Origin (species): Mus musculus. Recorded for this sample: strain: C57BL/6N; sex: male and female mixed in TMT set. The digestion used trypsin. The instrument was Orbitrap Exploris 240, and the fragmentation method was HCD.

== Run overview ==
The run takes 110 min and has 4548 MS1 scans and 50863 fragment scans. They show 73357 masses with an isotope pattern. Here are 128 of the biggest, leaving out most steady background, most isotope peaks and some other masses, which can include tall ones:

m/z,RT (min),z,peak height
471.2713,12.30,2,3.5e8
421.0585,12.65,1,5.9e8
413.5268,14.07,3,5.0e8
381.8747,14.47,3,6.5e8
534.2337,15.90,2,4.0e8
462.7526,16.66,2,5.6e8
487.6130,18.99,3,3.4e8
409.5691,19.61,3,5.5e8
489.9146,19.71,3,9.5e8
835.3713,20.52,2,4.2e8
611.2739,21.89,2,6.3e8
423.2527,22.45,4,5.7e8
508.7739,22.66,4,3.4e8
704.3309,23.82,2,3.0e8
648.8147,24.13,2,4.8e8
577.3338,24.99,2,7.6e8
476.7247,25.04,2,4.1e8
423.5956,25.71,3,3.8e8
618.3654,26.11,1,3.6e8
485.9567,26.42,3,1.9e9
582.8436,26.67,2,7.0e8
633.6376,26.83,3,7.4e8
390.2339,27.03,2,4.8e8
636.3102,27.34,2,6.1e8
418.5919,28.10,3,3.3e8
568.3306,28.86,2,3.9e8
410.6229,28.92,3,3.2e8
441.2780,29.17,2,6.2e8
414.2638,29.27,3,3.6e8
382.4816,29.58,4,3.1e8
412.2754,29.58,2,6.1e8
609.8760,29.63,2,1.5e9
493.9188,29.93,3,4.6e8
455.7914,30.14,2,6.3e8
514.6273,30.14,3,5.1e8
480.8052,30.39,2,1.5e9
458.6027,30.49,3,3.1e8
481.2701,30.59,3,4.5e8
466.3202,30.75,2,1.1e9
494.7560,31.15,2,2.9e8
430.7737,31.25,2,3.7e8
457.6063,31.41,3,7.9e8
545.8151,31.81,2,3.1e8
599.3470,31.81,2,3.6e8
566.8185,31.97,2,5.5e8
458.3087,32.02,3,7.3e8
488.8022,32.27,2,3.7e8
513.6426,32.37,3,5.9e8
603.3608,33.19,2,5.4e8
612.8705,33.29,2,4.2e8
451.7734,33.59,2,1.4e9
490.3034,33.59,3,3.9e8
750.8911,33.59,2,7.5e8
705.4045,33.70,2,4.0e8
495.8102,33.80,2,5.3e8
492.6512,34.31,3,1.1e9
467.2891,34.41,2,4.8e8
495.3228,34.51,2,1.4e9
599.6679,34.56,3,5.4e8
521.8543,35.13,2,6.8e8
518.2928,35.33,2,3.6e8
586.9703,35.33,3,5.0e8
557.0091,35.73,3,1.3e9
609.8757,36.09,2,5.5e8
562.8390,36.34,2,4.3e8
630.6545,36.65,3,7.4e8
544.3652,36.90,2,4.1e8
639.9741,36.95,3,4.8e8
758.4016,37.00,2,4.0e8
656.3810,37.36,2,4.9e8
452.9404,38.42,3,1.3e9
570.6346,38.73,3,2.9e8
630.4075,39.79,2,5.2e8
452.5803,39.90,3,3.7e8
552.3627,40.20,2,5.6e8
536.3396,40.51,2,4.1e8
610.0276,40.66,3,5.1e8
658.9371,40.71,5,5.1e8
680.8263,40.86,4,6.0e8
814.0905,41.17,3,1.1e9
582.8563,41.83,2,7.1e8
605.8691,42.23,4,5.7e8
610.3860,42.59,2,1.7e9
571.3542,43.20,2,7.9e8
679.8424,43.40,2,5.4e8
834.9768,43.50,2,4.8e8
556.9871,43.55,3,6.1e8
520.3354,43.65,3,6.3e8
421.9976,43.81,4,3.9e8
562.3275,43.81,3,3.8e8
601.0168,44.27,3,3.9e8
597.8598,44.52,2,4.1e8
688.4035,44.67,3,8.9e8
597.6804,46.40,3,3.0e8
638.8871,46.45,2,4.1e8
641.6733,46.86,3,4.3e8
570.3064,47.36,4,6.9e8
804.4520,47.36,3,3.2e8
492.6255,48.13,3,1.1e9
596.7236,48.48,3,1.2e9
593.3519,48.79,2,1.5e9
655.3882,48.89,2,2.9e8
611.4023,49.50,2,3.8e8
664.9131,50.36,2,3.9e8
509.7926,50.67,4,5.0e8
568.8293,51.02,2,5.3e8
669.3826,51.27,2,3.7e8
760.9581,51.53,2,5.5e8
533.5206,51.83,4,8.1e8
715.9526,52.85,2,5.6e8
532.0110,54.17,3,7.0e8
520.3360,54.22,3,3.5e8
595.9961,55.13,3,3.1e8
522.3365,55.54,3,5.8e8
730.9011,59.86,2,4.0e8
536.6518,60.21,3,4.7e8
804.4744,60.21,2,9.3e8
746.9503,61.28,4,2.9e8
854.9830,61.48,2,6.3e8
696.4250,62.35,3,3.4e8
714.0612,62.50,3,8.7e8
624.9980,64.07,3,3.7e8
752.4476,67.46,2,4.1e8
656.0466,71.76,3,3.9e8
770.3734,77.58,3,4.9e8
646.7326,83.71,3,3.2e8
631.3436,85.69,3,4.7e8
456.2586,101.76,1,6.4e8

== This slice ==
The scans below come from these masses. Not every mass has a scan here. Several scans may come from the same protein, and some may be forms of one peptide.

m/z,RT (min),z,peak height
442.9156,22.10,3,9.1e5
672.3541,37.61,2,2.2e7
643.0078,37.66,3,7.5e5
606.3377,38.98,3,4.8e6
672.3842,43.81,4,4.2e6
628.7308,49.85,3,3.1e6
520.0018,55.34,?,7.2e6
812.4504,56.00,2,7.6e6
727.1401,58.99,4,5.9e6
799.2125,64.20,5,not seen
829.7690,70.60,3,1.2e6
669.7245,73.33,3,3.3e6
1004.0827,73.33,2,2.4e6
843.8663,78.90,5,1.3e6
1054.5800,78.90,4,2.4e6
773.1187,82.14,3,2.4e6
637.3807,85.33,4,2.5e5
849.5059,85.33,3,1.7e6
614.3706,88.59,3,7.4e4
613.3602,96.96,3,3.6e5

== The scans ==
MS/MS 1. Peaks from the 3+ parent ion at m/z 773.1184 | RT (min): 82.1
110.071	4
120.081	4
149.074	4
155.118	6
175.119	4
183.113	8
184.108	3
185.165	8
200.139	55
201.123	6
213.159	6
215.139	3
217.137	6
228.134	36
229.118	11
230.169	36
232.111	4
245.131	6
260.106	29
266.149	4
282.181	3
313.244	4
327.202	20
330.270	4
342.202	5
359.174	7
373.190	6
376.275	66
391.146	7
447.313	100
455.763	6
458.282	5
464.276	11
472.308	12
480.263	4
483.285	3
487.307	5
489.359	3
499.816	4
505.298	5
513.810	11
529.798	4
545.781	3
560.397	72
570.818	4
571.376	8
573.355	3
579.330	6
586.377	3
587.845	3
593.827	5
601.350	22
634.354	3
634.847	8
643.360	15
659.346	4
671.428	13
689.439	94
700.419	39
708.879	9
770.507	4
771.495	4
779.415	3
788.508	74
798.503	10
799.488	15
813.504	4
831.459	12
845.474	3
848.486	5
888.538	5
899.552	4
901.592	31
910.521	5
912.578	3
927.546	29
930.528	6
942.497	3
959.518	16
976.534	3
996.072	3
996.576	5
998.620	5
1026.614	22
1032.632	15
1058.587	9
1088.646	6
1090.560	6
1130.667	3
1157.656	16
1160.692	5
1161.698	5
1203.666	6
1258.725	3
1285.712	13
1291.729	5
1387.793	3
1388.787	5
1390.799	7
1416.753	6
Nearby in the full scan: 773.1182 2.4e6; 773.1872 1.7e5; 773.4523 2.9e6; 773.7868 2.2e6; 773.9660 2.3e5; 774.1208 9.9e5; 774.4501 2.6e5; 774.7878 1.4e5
Proposed peptide: NLVNK[TMT6plex]EVMQMLVELAK[TMT6plex]
ID confidence: 0.99
Other possibilities: none close
Annotation: y2+ (447.313), y4+ (689.439), y5+ (788.508), y3+ (560.397), y1+ (376.275), a2+ (200.139), internal-VNK[TMT6plex]E (700.419), b2+ (228.134), tag ion (230.169), y6+ (901.592), internal-MQ (260.106), b6+ (927.546), internal-NK[TMT6plex]E (601.350), b7+ (1026.614), b3+ (327.202), b8+ (1157.656), b9++ (643.360), y7+ (1032.632), y4-H2O+ (671.428), b9+ (1285.712), internal-NK[TMT6plex] (472.308), internal-EV (229.118), b7++ (513.810), b6++ (464.276), b5+ (798.503), b10++ (708.879), internal-VNK[TMT6plex] (571.376), internal-LV-CO (185.165), b9-NH3++ (634.847), internal-VMQ (359.174), y10+ (1390.799), internal-MQM (391.146), internal-QML (373.190), internal-ML-CO (217.137), internal-LV (213.159), b8++ (579.330), b6-NH3++ (455.763), internal-ML (245.131), b10+ (1416.753), internal-EV-CO (201.123), y9+ (1291.729), y8+ M+1 (1161.698), internal-LVE (342.202), b6-NH3+ (910.521), y8+ (1160.692), b7-NH3++ (505.298), a7+ (998.620), y13++ M+1 (996.576), internal-K[TMT6plex]E (487.307), a6+ (899.552), b8-NH3++ (570.818), internal-MQ-CO (232.111), a5+ (770.507), y13++ (996.072), internal-K[TMT6plex]EV (586.377), b9-H2O++ (634.354)

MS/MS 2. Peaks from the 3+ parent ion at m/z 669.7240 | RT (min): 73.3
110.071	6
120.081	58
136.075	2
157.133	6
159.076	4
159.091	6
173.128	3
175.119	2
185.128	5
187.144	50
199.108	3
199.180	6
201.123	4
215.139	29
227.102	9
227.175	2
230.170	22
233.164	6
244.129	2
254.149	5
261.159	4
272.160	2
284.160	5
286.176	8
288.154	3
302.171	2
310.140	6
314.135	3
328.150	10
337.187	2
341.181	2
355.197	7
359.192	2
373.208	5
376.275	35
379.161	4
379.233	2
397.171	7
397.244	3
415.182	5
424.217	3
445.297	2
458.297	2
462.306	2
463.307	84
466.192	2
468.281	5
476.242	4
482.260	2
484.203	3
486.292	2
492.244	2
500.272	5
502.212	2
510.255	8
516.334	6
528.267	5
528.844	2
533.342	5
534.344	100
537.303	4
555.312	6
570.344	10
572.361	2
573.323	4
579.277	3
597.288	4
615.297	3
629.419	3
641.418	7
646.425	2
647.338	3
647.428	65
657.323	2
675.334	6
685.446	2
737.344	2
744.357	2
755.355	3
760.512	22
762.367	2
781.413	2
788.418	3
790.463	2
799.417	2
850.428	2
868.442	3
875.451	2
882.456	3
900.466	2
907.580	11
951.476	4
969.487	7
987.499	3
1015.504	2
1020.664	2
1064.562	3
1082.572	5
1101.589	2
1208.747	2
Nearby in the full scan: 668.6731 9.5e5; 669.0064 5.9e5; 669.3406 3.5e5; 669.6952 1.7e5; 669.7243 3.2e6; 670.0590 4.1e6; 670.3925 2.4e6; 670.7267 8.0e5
Proposed peptide: TLASLSPETSLFIIASK[TMT6plex]
ID confidence: 0.99
Other possibilities: none close
Annotation: y3+ (534.344), y2+ (463.307), y4+ (647.428), F immonium (120.081), a2+ (187.144), y1+ (376.275), b2+ (215.139), tag ion (230.170), y5+ (760.512), y6+ (907.580), internal-PET (328.150), internal-PE (227.102), b3+ (286.176), b4-H2O+ (355.197), b10-H2O+ (969.487), internal-II-CO (199.180), b6-H2O+ (555.312), internal-LF-CO (233.164), internal-PETSLF (675.334), internal-LA-CO (157.133), y3-H2O+ (516.334), internal-PET-H2O (310.140), b11-H2O+ (1082.572), internal-LA (185.128), internal-TSL-H2O (284.160), internal-SPET (415.182), internal-LAS-H2O (254.149), b5-H2O+ (468.281), b4+ (373.208), internal-PETSL (528.267), internal-LF (261.159), internal-SL (201.123), b6+ (573.323), internal-AS (159.076), internal-SL-CO (173.128), internal-PE-CO (199.108), y4-H2O+ (629.419), b9-H2O+ (882.456), b10+ (987.499), internal-SPE (314.135), internal-SLS (288.154), y2-H2O+ (445.297), b5+ (486.292), internal-II (227.175), b9+ (900.466), internal-LAS (272.160), a5+ (458.297), y9+ (1208.747), internal-ASLS (359.192), internal-TSL (302.171), b8-H2O+ (781.413), b8+ (799.417), y7+ (1020.664)

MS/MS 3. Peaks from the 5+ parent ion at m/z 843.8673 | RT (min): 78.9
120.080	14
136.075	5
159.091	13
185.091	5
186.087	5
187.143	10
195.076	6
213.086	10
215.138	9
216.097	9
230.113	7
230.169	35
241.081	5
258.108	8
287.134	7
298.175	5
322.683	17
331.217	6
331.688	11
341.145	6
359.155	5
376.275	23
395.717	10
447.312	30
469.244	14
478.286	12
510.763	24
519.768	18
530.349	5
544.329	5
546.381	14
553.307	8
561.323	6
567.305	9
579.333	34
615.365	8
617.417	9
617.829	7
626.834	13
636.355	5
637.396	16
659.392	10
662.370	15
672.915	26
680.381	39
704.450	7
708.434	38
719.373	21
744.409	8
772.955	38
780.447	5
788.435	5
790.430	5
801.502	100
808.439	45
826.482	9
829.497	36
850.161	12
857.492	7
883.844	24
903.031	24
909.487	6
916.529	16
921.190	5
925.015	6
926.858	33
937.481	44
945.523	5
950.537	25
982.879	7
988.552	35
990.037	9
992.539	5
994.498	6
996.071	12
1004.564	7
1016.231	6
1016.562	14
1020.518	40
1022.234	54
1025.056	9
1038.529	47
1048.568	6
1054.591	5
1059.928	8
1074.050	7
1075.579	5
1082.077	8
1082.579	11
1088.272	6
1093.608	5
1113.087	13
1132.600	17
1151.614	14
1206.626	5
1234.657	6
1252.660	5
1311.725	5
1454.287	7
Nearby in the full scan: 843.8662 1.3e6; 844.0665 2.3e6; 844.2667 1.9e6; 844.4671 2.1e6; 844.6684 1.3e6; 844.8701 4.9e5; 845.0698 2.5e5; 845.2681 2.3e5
Proposed peptide: [TMT6plex]-TFTTQETITNAETAK[TMT6plex]EWFLEAAK[TMT6plex]DPSAVAK[TMT6plex]
ID confidence: 0.99
Other possibilities: none close
Annotation: y6+ (801.502), y22+++ (1022.234), b7+ (1038.529), b5+ (808.439), b6+ (937.481), b7-H2O+ (1020.518), b4+ (680.381), y10++ (708.434), y11++ (772.955), y12++ (829.497), y21+++ (988.552), tag ion (230.169), b3+ (579.333), y19+++ (926.858), y2+ (447.312), y9++ (672.915), y20+++ (950.537), y13++ (903.031), y18+++ (883.844), y1+ (376.275), y8++ (637.396), y7+ (916.529), b4-H2O+ (662.370), b8+ (1151.614), F immonium (120.080), y3+ (546.381), W immonium (159.091), b16++ (1113.087), y14++ (996.071), b2+ (478.286), y17+++ (850.161), internal-ETAK[TMT6plex] (659.392), internal-DP (213.086), internal-TI-CO (187.143), y4+ (617.417), internal-TN (216.097), y16+++ (826.482), internal-TI (215.138), internal-QE (258.108), internal-AAK[TMT6plex]D (615.365), y23+++ (1059.928), internal-TQ (230.113), y5+ (704.450), internal-TNA (287.134), a6+ (909.487), internal-TQE-H2O (341.145), b15++ (1048.568), b9-H2O+ (1234.657), b3-H2O+ (561.323), b1+ (331.217), y24+++ (1093.608), b5-H2O+ (790.430), internal-AK[TMT6plex]D (544.329), b9+ (1252.660), a5+ (780.447), internal-TQE (359.155), internal-PS (185.091), internal-TAK[TMT6plex] (530.349), internal-NA (186.087)

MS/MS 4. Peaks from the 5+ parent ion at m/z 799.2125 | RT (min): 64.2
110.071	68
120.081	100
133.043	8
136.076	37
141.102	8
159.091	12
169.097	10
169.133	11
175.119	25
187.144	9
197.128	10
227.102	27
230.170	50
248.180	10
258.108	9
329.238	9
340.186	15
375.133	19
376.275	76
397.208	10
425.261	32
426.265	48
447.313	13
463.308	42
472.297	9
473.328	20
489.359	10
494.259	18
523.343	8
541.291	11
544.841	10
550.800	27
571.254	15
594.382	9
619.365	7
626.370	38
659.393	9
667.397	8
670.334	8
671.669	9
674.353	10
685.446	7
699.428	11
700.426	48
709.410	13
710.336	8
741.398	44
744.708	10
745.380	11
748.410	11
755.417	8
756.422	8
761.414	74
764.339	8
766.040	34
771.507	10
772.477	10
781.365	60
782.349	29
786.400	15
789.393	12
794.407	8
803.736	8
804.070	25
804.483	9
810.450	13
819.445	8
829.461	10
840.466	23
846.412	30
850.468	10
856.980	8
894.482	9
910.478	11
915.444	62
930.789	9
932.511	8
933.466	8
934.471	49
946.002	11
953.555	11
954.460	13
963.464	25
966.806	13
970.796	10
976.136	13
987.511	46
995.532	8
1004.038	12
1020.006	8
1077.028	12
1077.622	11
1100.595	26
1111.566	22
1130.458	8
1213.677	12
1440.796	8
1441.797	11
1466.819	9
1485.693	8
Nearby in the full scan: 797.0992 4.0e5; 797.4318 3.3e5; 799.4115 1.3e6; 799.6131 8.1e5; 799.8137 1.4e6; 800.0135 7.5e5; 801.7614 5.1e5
Proposed peptide: [TMT6plex]-ELFEADPERFNNFSLNLNTNHGHILVDYSK[TMT6plex]
ID confidence: 0.99
Other possibilities: none close
Annotation: F immonium (120.081), y1+ (376.275), H immonium (110.071), tag ion (230.170), b6+ (934.471), y4+ (741.398), y2+ (463.308), y3+ (626.370), Y immonium (136.076), b12++ (846.412), b14++ (963.464), y5+ (840.466), b14-H2O++ (954.460), b23+++ (976.136), b16++ (1077.028), b11++ (789.393), y6+ (953.555), b4+ (748.410), b2+ (472.297), b15++ (1020.006), b5+ (819.445), b3+ (619.365)

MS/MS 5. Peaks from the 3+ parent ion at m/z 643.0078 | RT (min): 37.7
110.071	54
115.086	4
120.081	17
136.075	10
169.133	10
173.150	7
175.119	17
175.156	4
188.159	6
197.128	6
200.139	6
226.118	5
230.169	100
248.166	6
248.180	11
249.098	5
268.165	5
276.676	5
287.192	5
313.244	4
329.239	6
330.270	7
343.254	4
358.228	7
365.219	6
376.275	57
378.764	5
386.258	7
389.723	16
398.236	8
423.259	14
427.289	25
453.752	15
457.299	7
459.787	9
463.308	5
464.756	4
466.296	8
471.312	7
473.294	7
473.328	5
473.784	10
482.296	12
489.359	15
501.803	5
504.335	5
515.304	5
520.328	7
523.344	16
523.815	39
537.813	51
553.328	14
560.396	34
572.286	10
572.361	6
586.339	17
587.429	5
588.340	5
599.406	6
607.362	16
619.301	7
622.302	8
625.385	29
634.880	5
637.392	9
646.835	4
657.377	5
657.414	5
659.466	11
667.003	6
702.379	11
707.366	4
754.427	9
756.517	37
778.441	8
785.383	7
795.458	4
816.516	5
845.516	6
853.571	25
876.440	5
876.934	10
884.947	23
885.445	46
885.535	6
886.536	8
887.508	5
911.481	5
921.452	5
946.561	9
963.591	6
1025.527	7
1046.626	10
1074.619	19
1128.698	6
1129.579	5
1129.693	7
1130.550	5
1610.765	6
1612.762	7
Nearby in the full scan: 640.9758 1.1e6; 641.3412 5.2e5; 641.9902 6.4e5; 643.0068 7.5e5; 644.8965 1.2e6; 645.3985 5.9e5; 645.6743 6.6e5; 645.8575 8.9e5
Proposed peptide: [TMT6plex]-GVEAARDNMFSGSK[TMT6plex]
ID confidence: 0.90
Other possibilities: none close
Annotation: tag ion (230.169), y1+ (376.275), F immonium (120.081), b4+ (586.339), y4+ (607.362), y5+ (754.427), b6-H2O++ (398.236), b2+ (386.258), y3+ (520.328), b8-NH3+ (1025.527), y2+ (463.308), b7-NH3+ (911.481), b5+ (657.377), b1+ (287.192), b3+ (515.304), b7++ (464.756)

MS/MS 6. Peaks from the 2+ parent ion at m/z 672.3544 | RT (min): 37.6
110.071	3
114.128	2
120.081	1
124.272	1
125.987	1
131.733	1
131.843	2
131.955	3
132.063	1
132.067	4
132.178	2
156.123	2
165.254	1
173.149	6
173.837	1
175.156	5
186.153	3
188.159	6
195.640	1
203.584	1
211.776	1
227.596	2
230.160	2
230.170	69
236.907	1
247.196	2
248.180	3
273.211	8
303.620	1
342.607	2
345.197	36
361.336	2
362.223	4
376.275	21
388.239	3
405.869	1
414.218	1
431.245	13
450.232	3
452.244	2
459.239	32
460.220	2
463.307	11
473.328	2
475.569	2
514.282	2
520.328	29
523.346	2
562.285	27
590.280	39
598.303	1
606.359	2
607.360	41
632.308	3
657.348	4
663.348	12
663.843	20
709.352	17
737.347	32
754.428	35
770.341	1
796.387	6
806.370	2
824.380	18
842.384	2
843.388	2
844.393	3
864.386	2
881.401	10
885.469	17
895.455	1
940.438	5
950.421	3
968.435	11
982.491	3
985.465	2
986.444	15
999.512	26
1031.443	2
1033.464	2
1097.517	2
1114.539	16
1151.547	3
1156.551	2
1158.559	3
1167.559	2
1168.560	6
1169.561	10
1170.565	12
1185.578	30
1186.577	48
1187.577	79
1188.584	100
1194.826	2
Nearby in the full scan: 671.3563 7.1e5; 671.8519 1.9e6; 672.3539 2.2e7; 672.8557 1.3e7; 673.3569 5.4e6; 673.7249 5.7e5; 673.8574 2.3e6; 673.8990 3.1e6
Compared with scan 5, the neutral mass is about 583.31 Da lighter. Shared peaks include that scan's y1+, y2+, y3+, y4+ and y5+.
Proposed peptide: [TMT6plex]-DNMFSGSK[TMT6plex]
ID confidence: 0.99
Other possibilities: none close
Annotation: tag ion (230.170), y4+ (607.360), b3+ (590.280), b1+ (345.197), y5+ (754.428), b2+ (459.239), b4+ (737.347), y3+ (520.328), a3+ (562.285), y7+ (999.512), y1+ (376.275), p-NH3++ (663.843), b5+ (824.380), y6+ (885.469), a4+ (709.352), a2+ (431.245), p-H2O++ (663.348), b7+ (968.435), y2+ (463.307), b6+ (881.401), a5+ (796.387), a7+ (940.438), y7-NH3+ (982.491), b7-H2O+ (950.421), b5-H2O+ (806.370), F immonium (120.081)

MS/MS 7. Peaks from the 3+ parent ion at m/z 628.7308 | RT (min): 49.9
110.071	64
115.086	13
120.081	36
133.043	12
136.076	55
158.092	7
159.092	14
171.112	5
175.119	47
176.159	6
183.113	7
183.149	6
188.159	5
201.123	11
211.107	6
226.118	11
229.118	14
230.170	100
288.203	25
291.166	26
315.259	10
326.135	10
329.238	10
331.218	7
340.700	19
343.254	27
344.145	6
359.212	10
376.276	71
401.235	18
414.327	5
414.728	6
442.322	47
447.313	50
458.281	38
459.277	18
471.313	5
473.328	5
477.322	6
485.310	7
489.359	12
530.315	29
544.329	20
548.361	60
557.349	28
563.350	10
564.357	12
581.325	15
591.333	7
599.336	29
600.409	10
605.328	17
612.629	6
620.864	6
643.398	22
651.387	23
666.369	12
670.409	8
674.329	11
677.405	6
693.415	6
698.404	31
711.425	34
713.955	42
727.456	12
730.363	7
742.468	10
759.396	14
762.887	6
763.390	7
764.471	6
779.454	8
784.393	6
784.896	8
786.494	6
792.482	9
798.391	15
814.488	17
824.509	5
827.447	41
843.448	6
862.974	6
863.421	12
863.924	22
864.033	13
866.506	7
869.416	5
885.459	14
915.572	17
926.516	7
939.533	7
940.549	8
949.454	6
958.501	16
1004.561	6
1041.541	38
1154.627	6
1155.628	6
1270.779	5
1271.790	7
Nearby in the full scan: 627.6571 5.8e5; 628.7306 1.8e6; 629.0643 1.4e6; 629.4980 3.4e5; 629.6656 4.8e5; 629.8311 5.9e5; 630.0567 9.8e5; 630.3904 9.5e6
Proposed peptide: [TMT6plex]-LDPGK[TMT6plex]PESILK[TMT6plex]
ID confidence: 0.99
Other possibilities: none close
Annotation: tag ion (230.170), y1+ (376.276), y9++ (713.955), b2+ (458.281), b1+ (343.254), y6+ (915.572), y2+ (489.359), a1+ (315.259), b5++ (485.310)

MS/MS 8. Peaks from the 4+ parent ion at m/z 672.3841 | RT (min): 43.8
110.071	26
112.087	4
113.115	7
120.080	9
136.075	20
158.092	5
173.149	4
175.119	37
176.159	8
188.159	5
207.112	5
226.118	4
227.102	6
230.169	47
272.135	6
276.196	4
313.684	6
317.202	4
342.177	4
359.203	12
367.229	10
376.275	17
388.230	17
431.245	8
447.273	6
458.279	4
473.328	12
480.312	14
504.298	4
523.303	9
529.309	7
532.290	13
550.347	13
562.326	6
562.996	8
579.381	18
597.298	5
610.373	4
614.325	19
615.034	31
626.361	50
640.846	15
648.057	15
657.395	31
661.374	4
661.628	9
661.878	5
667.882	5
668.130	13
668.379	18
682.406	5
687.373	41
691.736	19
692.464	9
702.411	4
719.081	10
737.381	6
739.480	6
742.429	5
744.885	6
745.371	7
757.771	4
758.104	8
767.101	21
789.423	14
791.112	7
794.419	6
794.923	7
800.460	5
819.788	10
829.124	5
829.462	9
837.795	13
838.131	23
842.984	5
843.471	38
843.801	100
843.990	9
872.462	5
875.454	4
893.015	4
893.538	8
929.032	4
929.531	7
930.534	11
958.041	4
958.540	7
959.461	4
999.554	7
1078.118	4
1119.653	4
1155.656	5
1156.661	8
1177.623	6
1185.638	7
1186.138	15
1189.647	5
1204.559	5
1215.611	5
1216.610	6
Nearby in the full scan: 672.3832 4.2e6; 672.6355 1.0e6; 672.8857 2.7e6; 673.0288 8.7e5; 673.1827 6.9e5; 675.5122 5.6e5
Proposed peptide: [TMT6plex]-SNTPIK[TMT6plex]VDGK[TMT6plex]DVMPEVNR
ID confidence: 0.99
Other possibilities: none close
Annotation: tag ion (230.169), y10++ (687.373), y1+ (175.119), b11+++ (615.034), b8++ (657.395), b17+++ (838.131), b15+++ (767.101), y5+ (614.325), b13+++ (691.736), p-NH3++++ M+1 (668.379), y3+ (388.230), b12+++ (648.057), p-NH3++++ (668.130), b6++ (550.347), b3+ (532.290), y15+++ (719.081), b2+ (431.245), y12++ M+1 (794.923), y6+ (745.371), y2-NH3+ (272.135), y11++ (744.885), y12++ (794.419), y1-NH3+ (158.092), p-H2O++++ (667.882), y5-NH3+ (597.298), b5+ (742.429), R-NH3 immonium (112.087), a3+ (504.298), y15++ (1078.118), b1+ (317.202), y8+ (959.461)

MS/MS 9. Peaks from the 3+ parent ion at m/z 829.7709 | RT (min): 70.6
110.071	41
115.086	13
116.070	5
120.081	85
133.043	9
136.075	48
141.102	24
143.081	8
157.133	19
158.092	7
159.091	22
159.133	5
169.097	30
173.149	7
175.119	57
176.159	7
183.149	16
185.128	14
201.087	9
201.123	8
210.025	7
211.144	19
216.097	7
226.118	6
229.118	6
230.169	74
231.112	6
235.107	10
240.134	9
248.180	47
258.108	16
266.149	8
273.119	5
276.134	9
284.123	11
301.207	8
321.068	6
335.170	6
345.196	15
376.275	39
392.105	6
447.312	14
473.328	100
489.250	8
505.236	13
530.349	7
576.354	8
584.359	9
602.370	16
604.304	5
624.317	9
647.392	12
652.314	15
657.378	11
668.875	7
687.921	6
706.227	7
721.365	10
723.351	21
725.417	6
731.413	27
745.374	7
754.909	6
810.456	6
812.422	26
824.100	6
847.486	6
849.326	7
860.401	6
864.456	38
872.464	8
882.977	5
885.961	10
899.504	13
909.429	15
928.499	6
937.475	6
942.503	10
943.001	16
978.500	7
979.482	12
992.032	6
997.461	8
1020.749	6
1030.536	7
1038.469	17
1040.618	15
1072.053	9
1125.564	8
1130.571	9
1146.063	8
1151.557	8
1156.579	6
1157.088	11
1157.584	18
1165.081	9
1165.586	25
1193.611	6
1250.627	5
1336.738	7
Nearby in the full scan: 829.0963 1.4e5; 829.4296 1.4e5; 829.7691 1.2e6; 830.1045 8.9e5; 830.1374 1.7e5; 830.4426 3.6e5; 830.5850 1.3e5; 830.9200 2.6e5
Proposed peptide: [TMT6plex]-DGSYAWEIK[TMT6plex]DFLVSQDR
ID confidence: 0.99
Other possibilities: none close
Annotation: F immonium (120.081), tag ion (230.169), y1+ (175.119), Y immonium (136.075), y7+ (864.456), b10++ (812.422), W immonium (159.091), b5+ (723.351), b16++ M+1 (1157.584), b7+ (1038.469), b12++ M+1 (943.001), b6+ (909.429), b1+ (345.196), b4+ (652.314), y4+ (505.236), y8+ (979.482), b16++ (1157.088), b11++ (885.961), b12++ (942.503), y16++ (1072.053), a4+ (624.317), b3+ (489.250), b8+ (1151.557), y1-NH3+ (158.092), y9++ (668.875), y9+ (1336.738), p-NH3+++ (824.100), b9++ (754.909), y10++ (725.417), b13++ (992.032), y2-NH3+ (273.119), y5+ (604.304), y12++ (882.977)

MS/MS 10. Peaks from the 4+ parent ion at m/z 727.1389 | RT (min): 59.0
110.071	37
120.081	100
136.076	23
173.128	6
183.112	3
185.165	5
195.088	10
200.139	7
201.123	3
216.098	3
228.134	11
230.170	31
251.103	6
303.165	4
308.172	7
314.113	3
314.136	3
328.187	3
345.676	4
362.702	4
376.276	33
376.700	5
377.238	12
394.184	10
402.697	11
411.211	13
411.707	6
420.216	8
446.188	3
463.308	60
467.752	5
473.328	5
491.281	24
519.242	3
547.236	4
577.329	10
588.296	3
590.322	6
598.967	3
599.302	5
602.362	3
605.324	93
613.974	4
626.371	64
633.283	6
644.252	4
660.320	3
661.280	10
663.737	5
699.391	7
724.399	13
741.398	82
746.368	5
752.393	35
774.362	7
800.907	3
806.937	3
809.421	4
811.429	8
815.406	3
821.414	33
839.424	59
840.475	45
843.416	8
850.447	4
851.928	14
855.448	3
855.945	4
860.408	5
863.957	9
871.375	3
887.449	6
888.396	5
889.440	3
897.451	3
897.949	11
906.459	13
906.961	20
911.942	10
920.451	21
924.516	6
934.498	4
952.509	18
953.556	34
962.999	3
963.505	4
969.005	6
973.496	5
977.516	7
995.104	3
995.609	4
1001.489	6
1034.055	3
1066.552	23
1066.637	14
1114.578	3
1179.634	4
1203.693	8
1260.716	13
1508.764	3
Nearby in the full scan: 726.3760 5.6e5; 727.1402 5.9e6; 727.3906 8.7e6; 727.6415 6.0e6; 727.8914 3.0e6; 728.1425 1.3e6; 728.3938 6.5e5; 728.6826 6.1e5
Relative to scan 4, this peptide measures about 1086.50 Da lighter. Shared peaks include scan 4's y1+, y2+, y3+, y4+ and y6+. Moved by the same mass, divided by the ion's charge: that scan's b23+++ to 613.974 (b14+++ here).
Proposed peptide: [TMT6plex]-FNNFSLNLNTNHGHILVDYSK[TMT6plex]
ID confidence: 0.99
Other possibilities: none close
Annotation: F immonium (120.081), b3+ (605.324), y4+ (741.398), y3+ (626.371), y2+ (463.308), b5+ (839.424), H immonium (110.071), b4+ (752.393), y6+ (953.556), y1+ (376.276), b5-H2O+ (821.414), tag ion (230.170), b2+ (491.281), b7+ (1066.552), Y immonium (136.076), b14++ (920.451), b6+ (952.509), b13++ (851.928), y7+ (1066.637), a4+ (724.399), y9+ (1260.716), b1+ (377.238), internal-LN (228.134), a3+ (577.329), internal-HG (195.088), b14-NH3++ (911.942), y13++ (863.957), a5+ (811.429), b13-NH3++ (843.416), y8+ (1203.693), y15++ (977.516), internal-GHI (308.172), y10++ (699.391), internal-LN-CO (200.139), internal-YS (251.103), internal-SL-CO (173.128), a6+ (924.516), y15-NH3++ (969.005), b8+ (1179.634), y13-NH3++ M+1 (855.945), b6-H2O+ (934.498), b14+++ (613.974), internal-SL (201.123), internal-SL-H2O (183.112), internal-NHGH (446.188), b3-NH3+ (588.296), internal-NT (216.098), b11+ (1508.764), y13-NH3++ (855.448), y16++ (1034.055), internal-LVD (328.187), y12++ (806.937)

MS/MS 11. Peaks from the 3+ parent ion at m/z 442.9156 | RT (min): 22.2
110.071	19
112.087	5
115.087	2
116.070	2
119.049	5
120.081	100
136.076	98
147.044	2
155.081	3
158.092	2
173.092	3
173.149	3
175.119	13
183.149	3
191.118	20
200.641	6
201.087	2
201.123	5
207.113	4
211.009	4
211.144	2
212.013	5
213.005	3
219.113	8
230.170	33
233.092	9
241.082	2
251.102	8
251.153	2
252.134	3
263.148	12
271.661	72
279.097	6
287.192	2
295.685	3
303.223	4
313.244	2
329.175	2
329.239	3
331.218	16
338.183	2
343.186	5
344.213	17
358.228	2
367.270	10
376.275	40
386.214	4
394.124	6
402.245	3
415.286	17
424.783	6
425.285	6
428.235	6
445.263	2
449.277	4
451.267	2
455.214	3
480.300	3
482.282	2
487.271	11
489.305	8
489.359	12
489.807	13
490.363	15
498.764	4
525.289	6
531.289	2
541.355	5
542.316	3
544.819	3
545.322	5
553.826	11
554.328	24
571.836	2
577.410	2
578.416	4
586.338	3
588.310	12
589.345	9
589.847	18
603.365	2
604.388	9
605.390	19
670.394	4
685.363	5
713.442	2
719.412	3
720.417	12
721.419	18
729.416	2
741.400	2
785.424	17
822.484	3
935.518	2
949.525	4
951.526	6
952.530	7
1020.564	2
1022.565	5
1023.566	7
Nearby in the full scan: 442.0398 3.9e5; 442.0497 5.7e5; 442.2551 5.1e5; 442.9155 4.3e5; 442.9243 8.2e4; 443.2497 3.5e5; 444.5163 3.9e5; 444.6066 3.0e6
Proposed peptide: [TMT6plex]-TPLEDPNRR
ID confidence: 0.99
Other possibilities: none close
Annotation: y4++ (271.661), tag ion (230.170), b5+ (785.424), b1+ (331.218), y1+ (175.119), y4-NH3++ (263.148), y4-NH3+ (525.289), y3-NH3+ (428.235), R-NH3 immonium (112.087), b3+ (541.355), y8++ (498.764), a1+ (303.223), b4+ (670.394), y4+ (542.316), y5++ (329.175), y3+ (445.263), y1-NH3+ (158.092)

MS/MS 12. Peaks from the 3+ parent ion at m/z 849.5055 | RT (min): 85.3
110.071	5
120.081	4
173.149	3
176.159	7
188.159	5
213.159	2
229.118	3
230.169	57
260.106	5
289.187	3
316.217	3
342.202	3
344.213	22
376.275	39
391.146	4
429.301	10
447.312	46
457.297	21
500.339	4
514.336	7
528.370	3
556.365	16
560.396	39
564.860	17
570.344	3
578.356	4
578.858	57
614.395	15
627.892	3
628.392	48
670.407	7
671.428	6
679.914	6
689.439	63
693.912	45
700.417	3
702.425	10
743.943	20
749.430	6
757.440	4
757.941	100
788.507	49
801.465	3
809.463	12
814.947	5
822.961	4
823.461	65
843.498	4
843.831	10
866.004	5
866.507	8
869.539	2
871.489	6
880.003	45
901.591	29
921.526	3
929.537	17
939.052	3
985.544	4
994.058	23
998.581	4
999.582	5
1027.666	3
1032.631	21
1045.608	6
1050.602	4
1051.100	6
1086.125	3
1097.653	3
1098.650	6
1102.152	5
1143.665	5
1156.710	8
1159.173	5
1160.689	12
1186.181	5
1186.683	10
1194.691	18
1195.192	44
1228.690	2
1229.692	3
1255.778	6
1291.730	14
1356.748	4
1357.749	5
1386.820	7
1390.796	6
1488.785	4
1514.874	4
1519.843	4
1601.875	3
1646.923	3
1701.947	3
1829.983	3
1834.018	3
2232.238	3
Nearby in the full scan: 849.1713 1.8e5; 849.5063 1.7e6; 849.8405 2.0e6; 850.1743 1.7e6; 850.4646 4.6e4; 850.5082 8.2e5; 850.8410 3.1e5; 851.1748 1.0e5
Compared with scan 1, this peptide measures about 229.16 Da heavier. Shared peaks include that scan's y3+, y4+, y5+, y6+, y7+, y8+, y9+ and y10+. Shifted by that mass, divided by the ion's charge: scan 1's b2+ to 457.297, b3+ to 556.365, b5+ to 1027.666, b6+ to 1156.710, b6++ to 578.858.
Proposed peptide: [TMT6plex]-NLVNK[TMT6plex]EVMQMLVELAK[TMT6plex]
ID confidence: 0.99
Other possibilities: none close
Annotation: b9++ (757.941), b10++ (823.461), y4+ (689.439), b6++ (578.858), tag ion (230.169), y5+ (788.507), b7++ (628.392), y2+ (447.312), b8++ (693.912), b11++ (880.003), y3+ (560.396), y1+ (376.275), y6+ (901.591), b13++ (994.058), b1+ (344.213), y7+ (1032.631), b2+ (457.297), b12++ (929.537), b3+ (556.365), y9+ (1291.730), y8+ (1160.689), a2+ (429.301), p-NH3+++ (843.831), b6+ (1156.710), b4+ (670.407), b5++ (514.336), b8+ (1386.820), y10+ (1390.796), b9-NH3++ (749.430), b14++ M+1 (1051.100), y14++ (1045.608), b7+ (1255.778), b11-NH3++ (871.489), y4-H2O+ (671.428), internal-MQ (260.106), b10-NH3++ (814.947), y8-NH3+ (1143.665), y15++ (1102.152), b9+ (1514.874), b14++ (1050.602), p-H2O+++ (843.498), internal-MQM (391.146), b13-NH3++ (985.544), y11+ (1519.843), a3+ (528.370), a1+ (316.217), internal-EV (229.118), b15++ (1086.125), internal-LVE (342.202), internal-VNK[TMT6plex]E (700.417), b5+ (1027.666), b6-NH3++ (570.344), y12++ (939.052), internal-LV (213.159)

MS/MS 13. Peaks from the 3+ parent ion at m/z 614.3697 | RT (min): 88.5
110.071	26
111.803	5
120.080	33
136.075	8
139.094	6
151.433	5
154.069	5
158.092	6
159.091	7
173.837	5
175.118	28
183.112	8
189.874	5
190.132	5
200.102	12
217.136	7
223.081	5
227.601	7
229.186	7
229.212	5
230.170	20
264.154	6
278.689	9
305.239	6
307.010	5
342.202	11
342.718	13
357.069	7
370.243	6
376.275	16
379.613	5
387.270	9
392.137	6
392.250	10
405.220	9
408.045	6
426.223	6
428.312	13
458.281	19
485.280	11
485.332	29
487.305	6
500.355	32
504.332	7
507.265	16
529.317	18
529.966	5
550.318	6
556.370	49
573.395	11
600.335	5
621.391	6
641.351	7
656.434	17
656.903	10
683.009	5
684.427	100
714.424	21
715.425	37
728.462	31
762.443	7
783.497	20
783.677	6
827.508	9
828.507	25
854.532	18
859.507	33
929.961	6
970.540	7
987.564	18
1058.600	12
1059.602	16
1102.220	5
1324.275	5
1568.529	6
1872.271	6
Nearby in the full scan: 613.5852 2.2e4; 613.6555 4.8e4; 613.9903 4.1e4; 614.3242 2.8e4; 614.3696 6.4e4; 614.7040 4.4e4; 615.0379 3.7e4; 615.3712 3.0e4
Proposed peptide: [TMT6plex]-VVGAQVAQMIDILVR
ID confidence: 0.99
Other possibilities: none close
Annotation: b5+ (684.427), b4+ (556.370), y7+ (859.507), y4+ (500.355), y6+ (728.462), b3+ (485.332), y1+ (175.118), tag ion (230.170), b6+ (783.497), y8+ (987.564), b7+ (854.532), b2+ (428.312), internal-AQ (200.102), y9+ (1058.600), y8-H2O++ (485.280), internal-IDI (342.202), y3+ (387.270), y8-NH3+ (970.540), y3-NH3+ (370.243), y1-NH3+ (158.092)

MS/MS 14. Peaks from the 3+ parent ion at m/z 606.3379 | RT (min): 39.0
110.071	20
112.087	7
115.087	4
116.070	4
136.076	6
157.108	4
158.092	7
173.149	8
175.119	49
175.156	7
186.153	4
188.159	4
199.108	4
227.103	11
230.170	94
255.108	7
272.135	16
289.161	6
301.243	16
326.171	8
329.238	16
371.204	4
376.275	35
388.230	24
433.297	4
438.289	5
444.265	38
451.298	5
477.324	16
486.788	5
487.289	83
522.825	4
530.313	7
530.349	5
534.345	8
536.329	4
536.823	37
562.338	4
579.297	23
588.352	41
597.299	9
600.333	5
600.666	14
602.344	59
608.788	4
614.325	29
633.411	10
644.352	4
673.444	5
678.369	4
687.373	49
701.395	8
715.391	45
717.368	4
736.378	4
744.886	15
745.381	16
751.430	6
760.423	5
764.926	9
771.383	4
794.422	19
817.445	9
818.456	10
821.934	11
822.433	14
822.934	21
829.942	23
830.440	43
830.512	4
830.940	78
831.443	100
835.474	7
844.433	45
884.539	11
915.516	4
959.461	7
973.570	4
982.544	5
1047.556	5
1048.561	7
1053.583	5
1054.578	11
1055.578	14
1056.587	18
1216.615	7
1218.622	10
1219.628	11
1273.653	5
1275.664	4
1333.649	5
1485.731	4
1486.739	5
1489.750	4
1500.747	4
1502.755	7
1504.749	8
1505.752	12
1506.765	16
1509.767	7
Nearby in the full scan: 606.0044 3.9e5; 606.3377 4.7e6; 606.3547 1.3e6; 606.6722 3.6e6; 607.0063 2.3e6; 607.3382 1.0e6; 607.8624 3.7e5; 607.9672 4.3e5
Against scan 8, the neutral mass is about 869.52 Da lighter. Shared peaks include scan 8's y1+, y3+, y5+, y8+, y10++ and y11++.
Proposed peptide: [TMT6plex]-VDGK[TMT6plex]DVMPEVNR
ID confidence: 0.99
Other possibilities: none close
Annotation: tag ion (230.170), b5++ (487.289), b7++ (602.344), y1+ (175.119), y10++ (687.373), b9++ (715.391), y7+ (844.433), b2+ (444.265), b6++ (536.823), y5+ (614.325), y3+ (388.230), a1+ (301.243), y2-NH3+ (272.135), y11++ M+1 (745.381), b1+ (329.238), y11++ (744.886), p-NH3+++ (600.666), internal-PE (227.103), y5-NH3+ (597.299), b10++ (764.926), internal-PEV (326.171), y1-NH3+ (158.092), internal-DGK[TMT6plex] (530.313), y8+ (959.461), R-NH3 immonium (112.087), y2+ (289.161), p-H2O+++ (600.333), y10-H2O++ (678.369), y11-NH3++ (736.378), internal-PE-CO (199.108), b5+ (973.570), y3-NH3+ (371.204), y1-H2O+ (157.108)

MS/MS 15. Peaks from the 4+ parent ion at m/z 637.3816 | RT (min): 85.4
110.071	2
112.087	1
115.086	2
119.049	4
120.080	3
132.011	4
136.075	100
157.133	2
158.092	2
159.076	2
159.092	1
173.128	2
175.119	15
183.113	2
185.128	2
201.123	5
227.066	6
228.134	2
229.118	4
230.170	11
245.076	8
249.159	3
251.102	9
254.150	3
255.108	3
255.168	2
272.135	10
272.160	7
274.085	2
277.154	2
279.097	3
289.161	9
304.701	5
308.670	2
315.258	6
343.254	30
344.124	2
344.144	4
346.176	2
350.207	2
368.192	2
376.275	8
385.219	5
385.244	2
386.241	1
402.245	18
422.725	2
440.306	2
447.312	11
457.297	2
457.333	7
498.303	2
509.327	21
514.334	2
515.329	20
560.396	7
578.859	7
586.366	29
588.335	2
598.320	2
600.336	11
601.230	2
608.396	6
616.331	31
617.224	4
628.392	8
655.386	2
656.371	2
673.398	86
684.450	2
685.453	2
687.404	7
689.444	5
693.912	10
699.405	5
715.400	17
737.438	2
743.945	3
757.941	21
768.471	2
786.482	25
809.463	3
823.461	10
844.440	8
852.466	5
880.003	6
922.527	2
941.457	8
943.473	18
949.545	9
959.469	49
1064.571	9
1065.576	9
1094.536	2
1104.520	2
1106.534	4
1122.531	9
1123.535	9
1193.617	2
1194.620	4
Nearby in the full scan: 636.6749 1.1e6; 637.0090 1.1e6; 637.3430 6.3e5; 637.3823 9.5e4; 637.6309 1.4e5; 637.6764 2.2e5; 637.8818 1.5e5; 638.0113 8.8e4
Same neutral mass as scan 12, in a different charge state and at about the same time. Recurring here: that scan's b8++, b9++, b10++, b11++, y1+, y2+, y3+ and y4+.
Proposed peptide: [TMT6plex]-NLVNK[TMT6plex]EVMQMLVELAK[TMT6plex]
ID confidence: 0.90
Other possibilities: none close
Annotation: b9++ (757.941), tag ion (230.170), y2+ (447.312), b8++ (693.912), b10++ (823.461), y1+ (376.275), b7++ (628.392), b6++ (578.859), y3+ (560.396), b11++ (880.003), y4+ (689.444), b2+ (457.297), b5++ (514.334), y5-NH3++ (386.241)

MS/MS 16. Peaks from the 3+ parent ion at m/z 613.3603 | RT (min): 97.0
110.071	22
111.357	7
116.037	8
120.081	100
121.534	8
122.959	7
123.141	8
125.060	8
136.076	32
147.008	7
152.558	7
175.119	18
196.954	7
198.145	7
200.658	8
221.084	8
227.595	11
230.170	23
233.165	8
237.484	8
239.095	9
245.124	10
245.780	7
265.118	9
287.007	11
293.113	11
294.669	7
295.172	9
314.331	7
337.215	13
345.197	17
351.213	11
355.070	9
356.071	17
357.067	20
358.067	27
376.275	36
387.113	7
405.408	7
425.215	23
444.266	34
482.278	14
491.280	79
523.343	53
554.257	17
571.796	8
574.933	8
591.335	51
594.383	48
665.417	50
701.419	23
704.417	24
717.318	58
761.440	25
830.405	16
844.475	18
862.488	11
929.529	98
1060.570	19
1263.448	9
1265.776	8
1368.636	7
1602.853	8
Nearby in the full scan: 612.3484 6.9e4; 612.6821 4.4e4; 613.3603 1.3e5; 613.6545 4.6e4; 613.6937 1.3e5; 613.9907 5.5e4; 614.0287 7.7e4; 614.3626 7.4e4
Proposed peptide: [TMT6plex]-FNPILDMLAAFK[TMT6plex]
ID confidence: 0.99
Other possibilities: none close
Annotation: F immonium (120.081), b6+ (929.529), b2+ (491.280), y2+ (523.343), y4+ (665.417), y3+ (594.383), y1+ (376.275), tag ion (230.170), b4+ (701.419), b7+ (1060.570)

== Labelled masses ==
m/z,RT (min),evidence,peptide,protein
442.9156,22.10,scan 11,[TMT6plex]-TPLEDPNRR,Phkb
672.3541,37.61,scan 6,[TMT6plex]-DNMFSGSK[TMT6plex],Gpi
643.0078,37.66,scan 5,[TMT6plex]-GVEAARDNMFSGSK[TMT6plex],Gpi
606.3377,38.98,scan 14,[TMT6plex]-VDGK[TMT6plex]DVMPEVNR,Gpi
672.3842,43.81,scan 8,[TMT6plex]-SNTPIK[TMT6plex]VDGK[TMT6plex]DVMPEVNR,Gpi
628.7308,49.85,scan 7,[TMT6plex]-LDPGK[TMT6plex]PESILK[TMT6plex],Mesd
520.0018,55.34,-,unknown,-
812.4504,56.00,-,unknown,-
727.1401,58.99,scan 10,[TMT6plex]-FNNFSLNLNTNHGHILVDYSK[TMT6plex],Gpi
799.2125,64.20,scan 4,[TMT6plex]-ELFEADPERFNNFSLNLNTNHGHILVDYSK[TMT6plex],Gpi
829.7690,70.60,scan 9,[TMT6plex]-DGSYAWEIK[TMT6plex]DFLVSQDR,Mesd
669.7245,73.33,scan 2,TLASLSPETSLFIIASK[TMT6plex],Gpi
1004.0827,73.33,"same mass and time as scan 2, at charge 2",TLASLSPETSLFIIASK[TMT6plex],Gpi
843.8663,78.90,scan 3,[TMT6plex]-TFTTQETITNAETAK[TMT6plex]EWFLEAAK[TMT6plex]DPSAVAK[TMT6plex],Gpi
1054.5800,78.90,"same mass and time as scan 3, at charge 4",[TMT6plex]-TFTTQETITNAETAK[TMT6plex]EWFLEAAK[TMT6plex]DPSAVAK[TMT6plex],Gpi
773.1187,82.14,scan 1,NLVNK[TMT6plex]EVMQMLVELAK[TMT6plex],Gpi
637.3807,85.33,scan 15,[TMT6plex]-NLVNK[TMT6plex]EVMQMLVELAK[TMT6plex],Gpi
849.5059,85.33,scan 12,[TMT6plex]-NLVNK[TMT6plex]EVMQMLVELAK[TMT6plex],Gpi
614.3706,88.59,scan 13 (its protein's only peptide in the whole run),[TMT6plex]-VVGAQVAQMIDILVR,Pnliprp1 (rests on one peptide)
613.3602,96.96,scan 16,[TMT6plex]-FNPILDMLAAFK[TMT6plex],Phkb

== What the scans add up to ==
- Scans 1, 2, 3, 4, 5, 6, 8, 10, 12, 14 and 15: 9 peptides of Glucose-6-phosphate isomerase (Gpi, P06745). These scans cover residues 28-73, 76-89, 107-124 and 195-241 of its 558 residues.
- Scans 7 and 9: 2 peptides of LRP chaperone MESD (Mesd, Q9ERE7). These scans cover residues 87-97 and 154-170 of its 224 residues.
- Scans 11 and 16: 2 peptides of Phosphorylase b kinase regulatory subunit beta (Phkb, Q7TSH2). These scans cover residues 332-340 and 623-634 of its 1085 residues.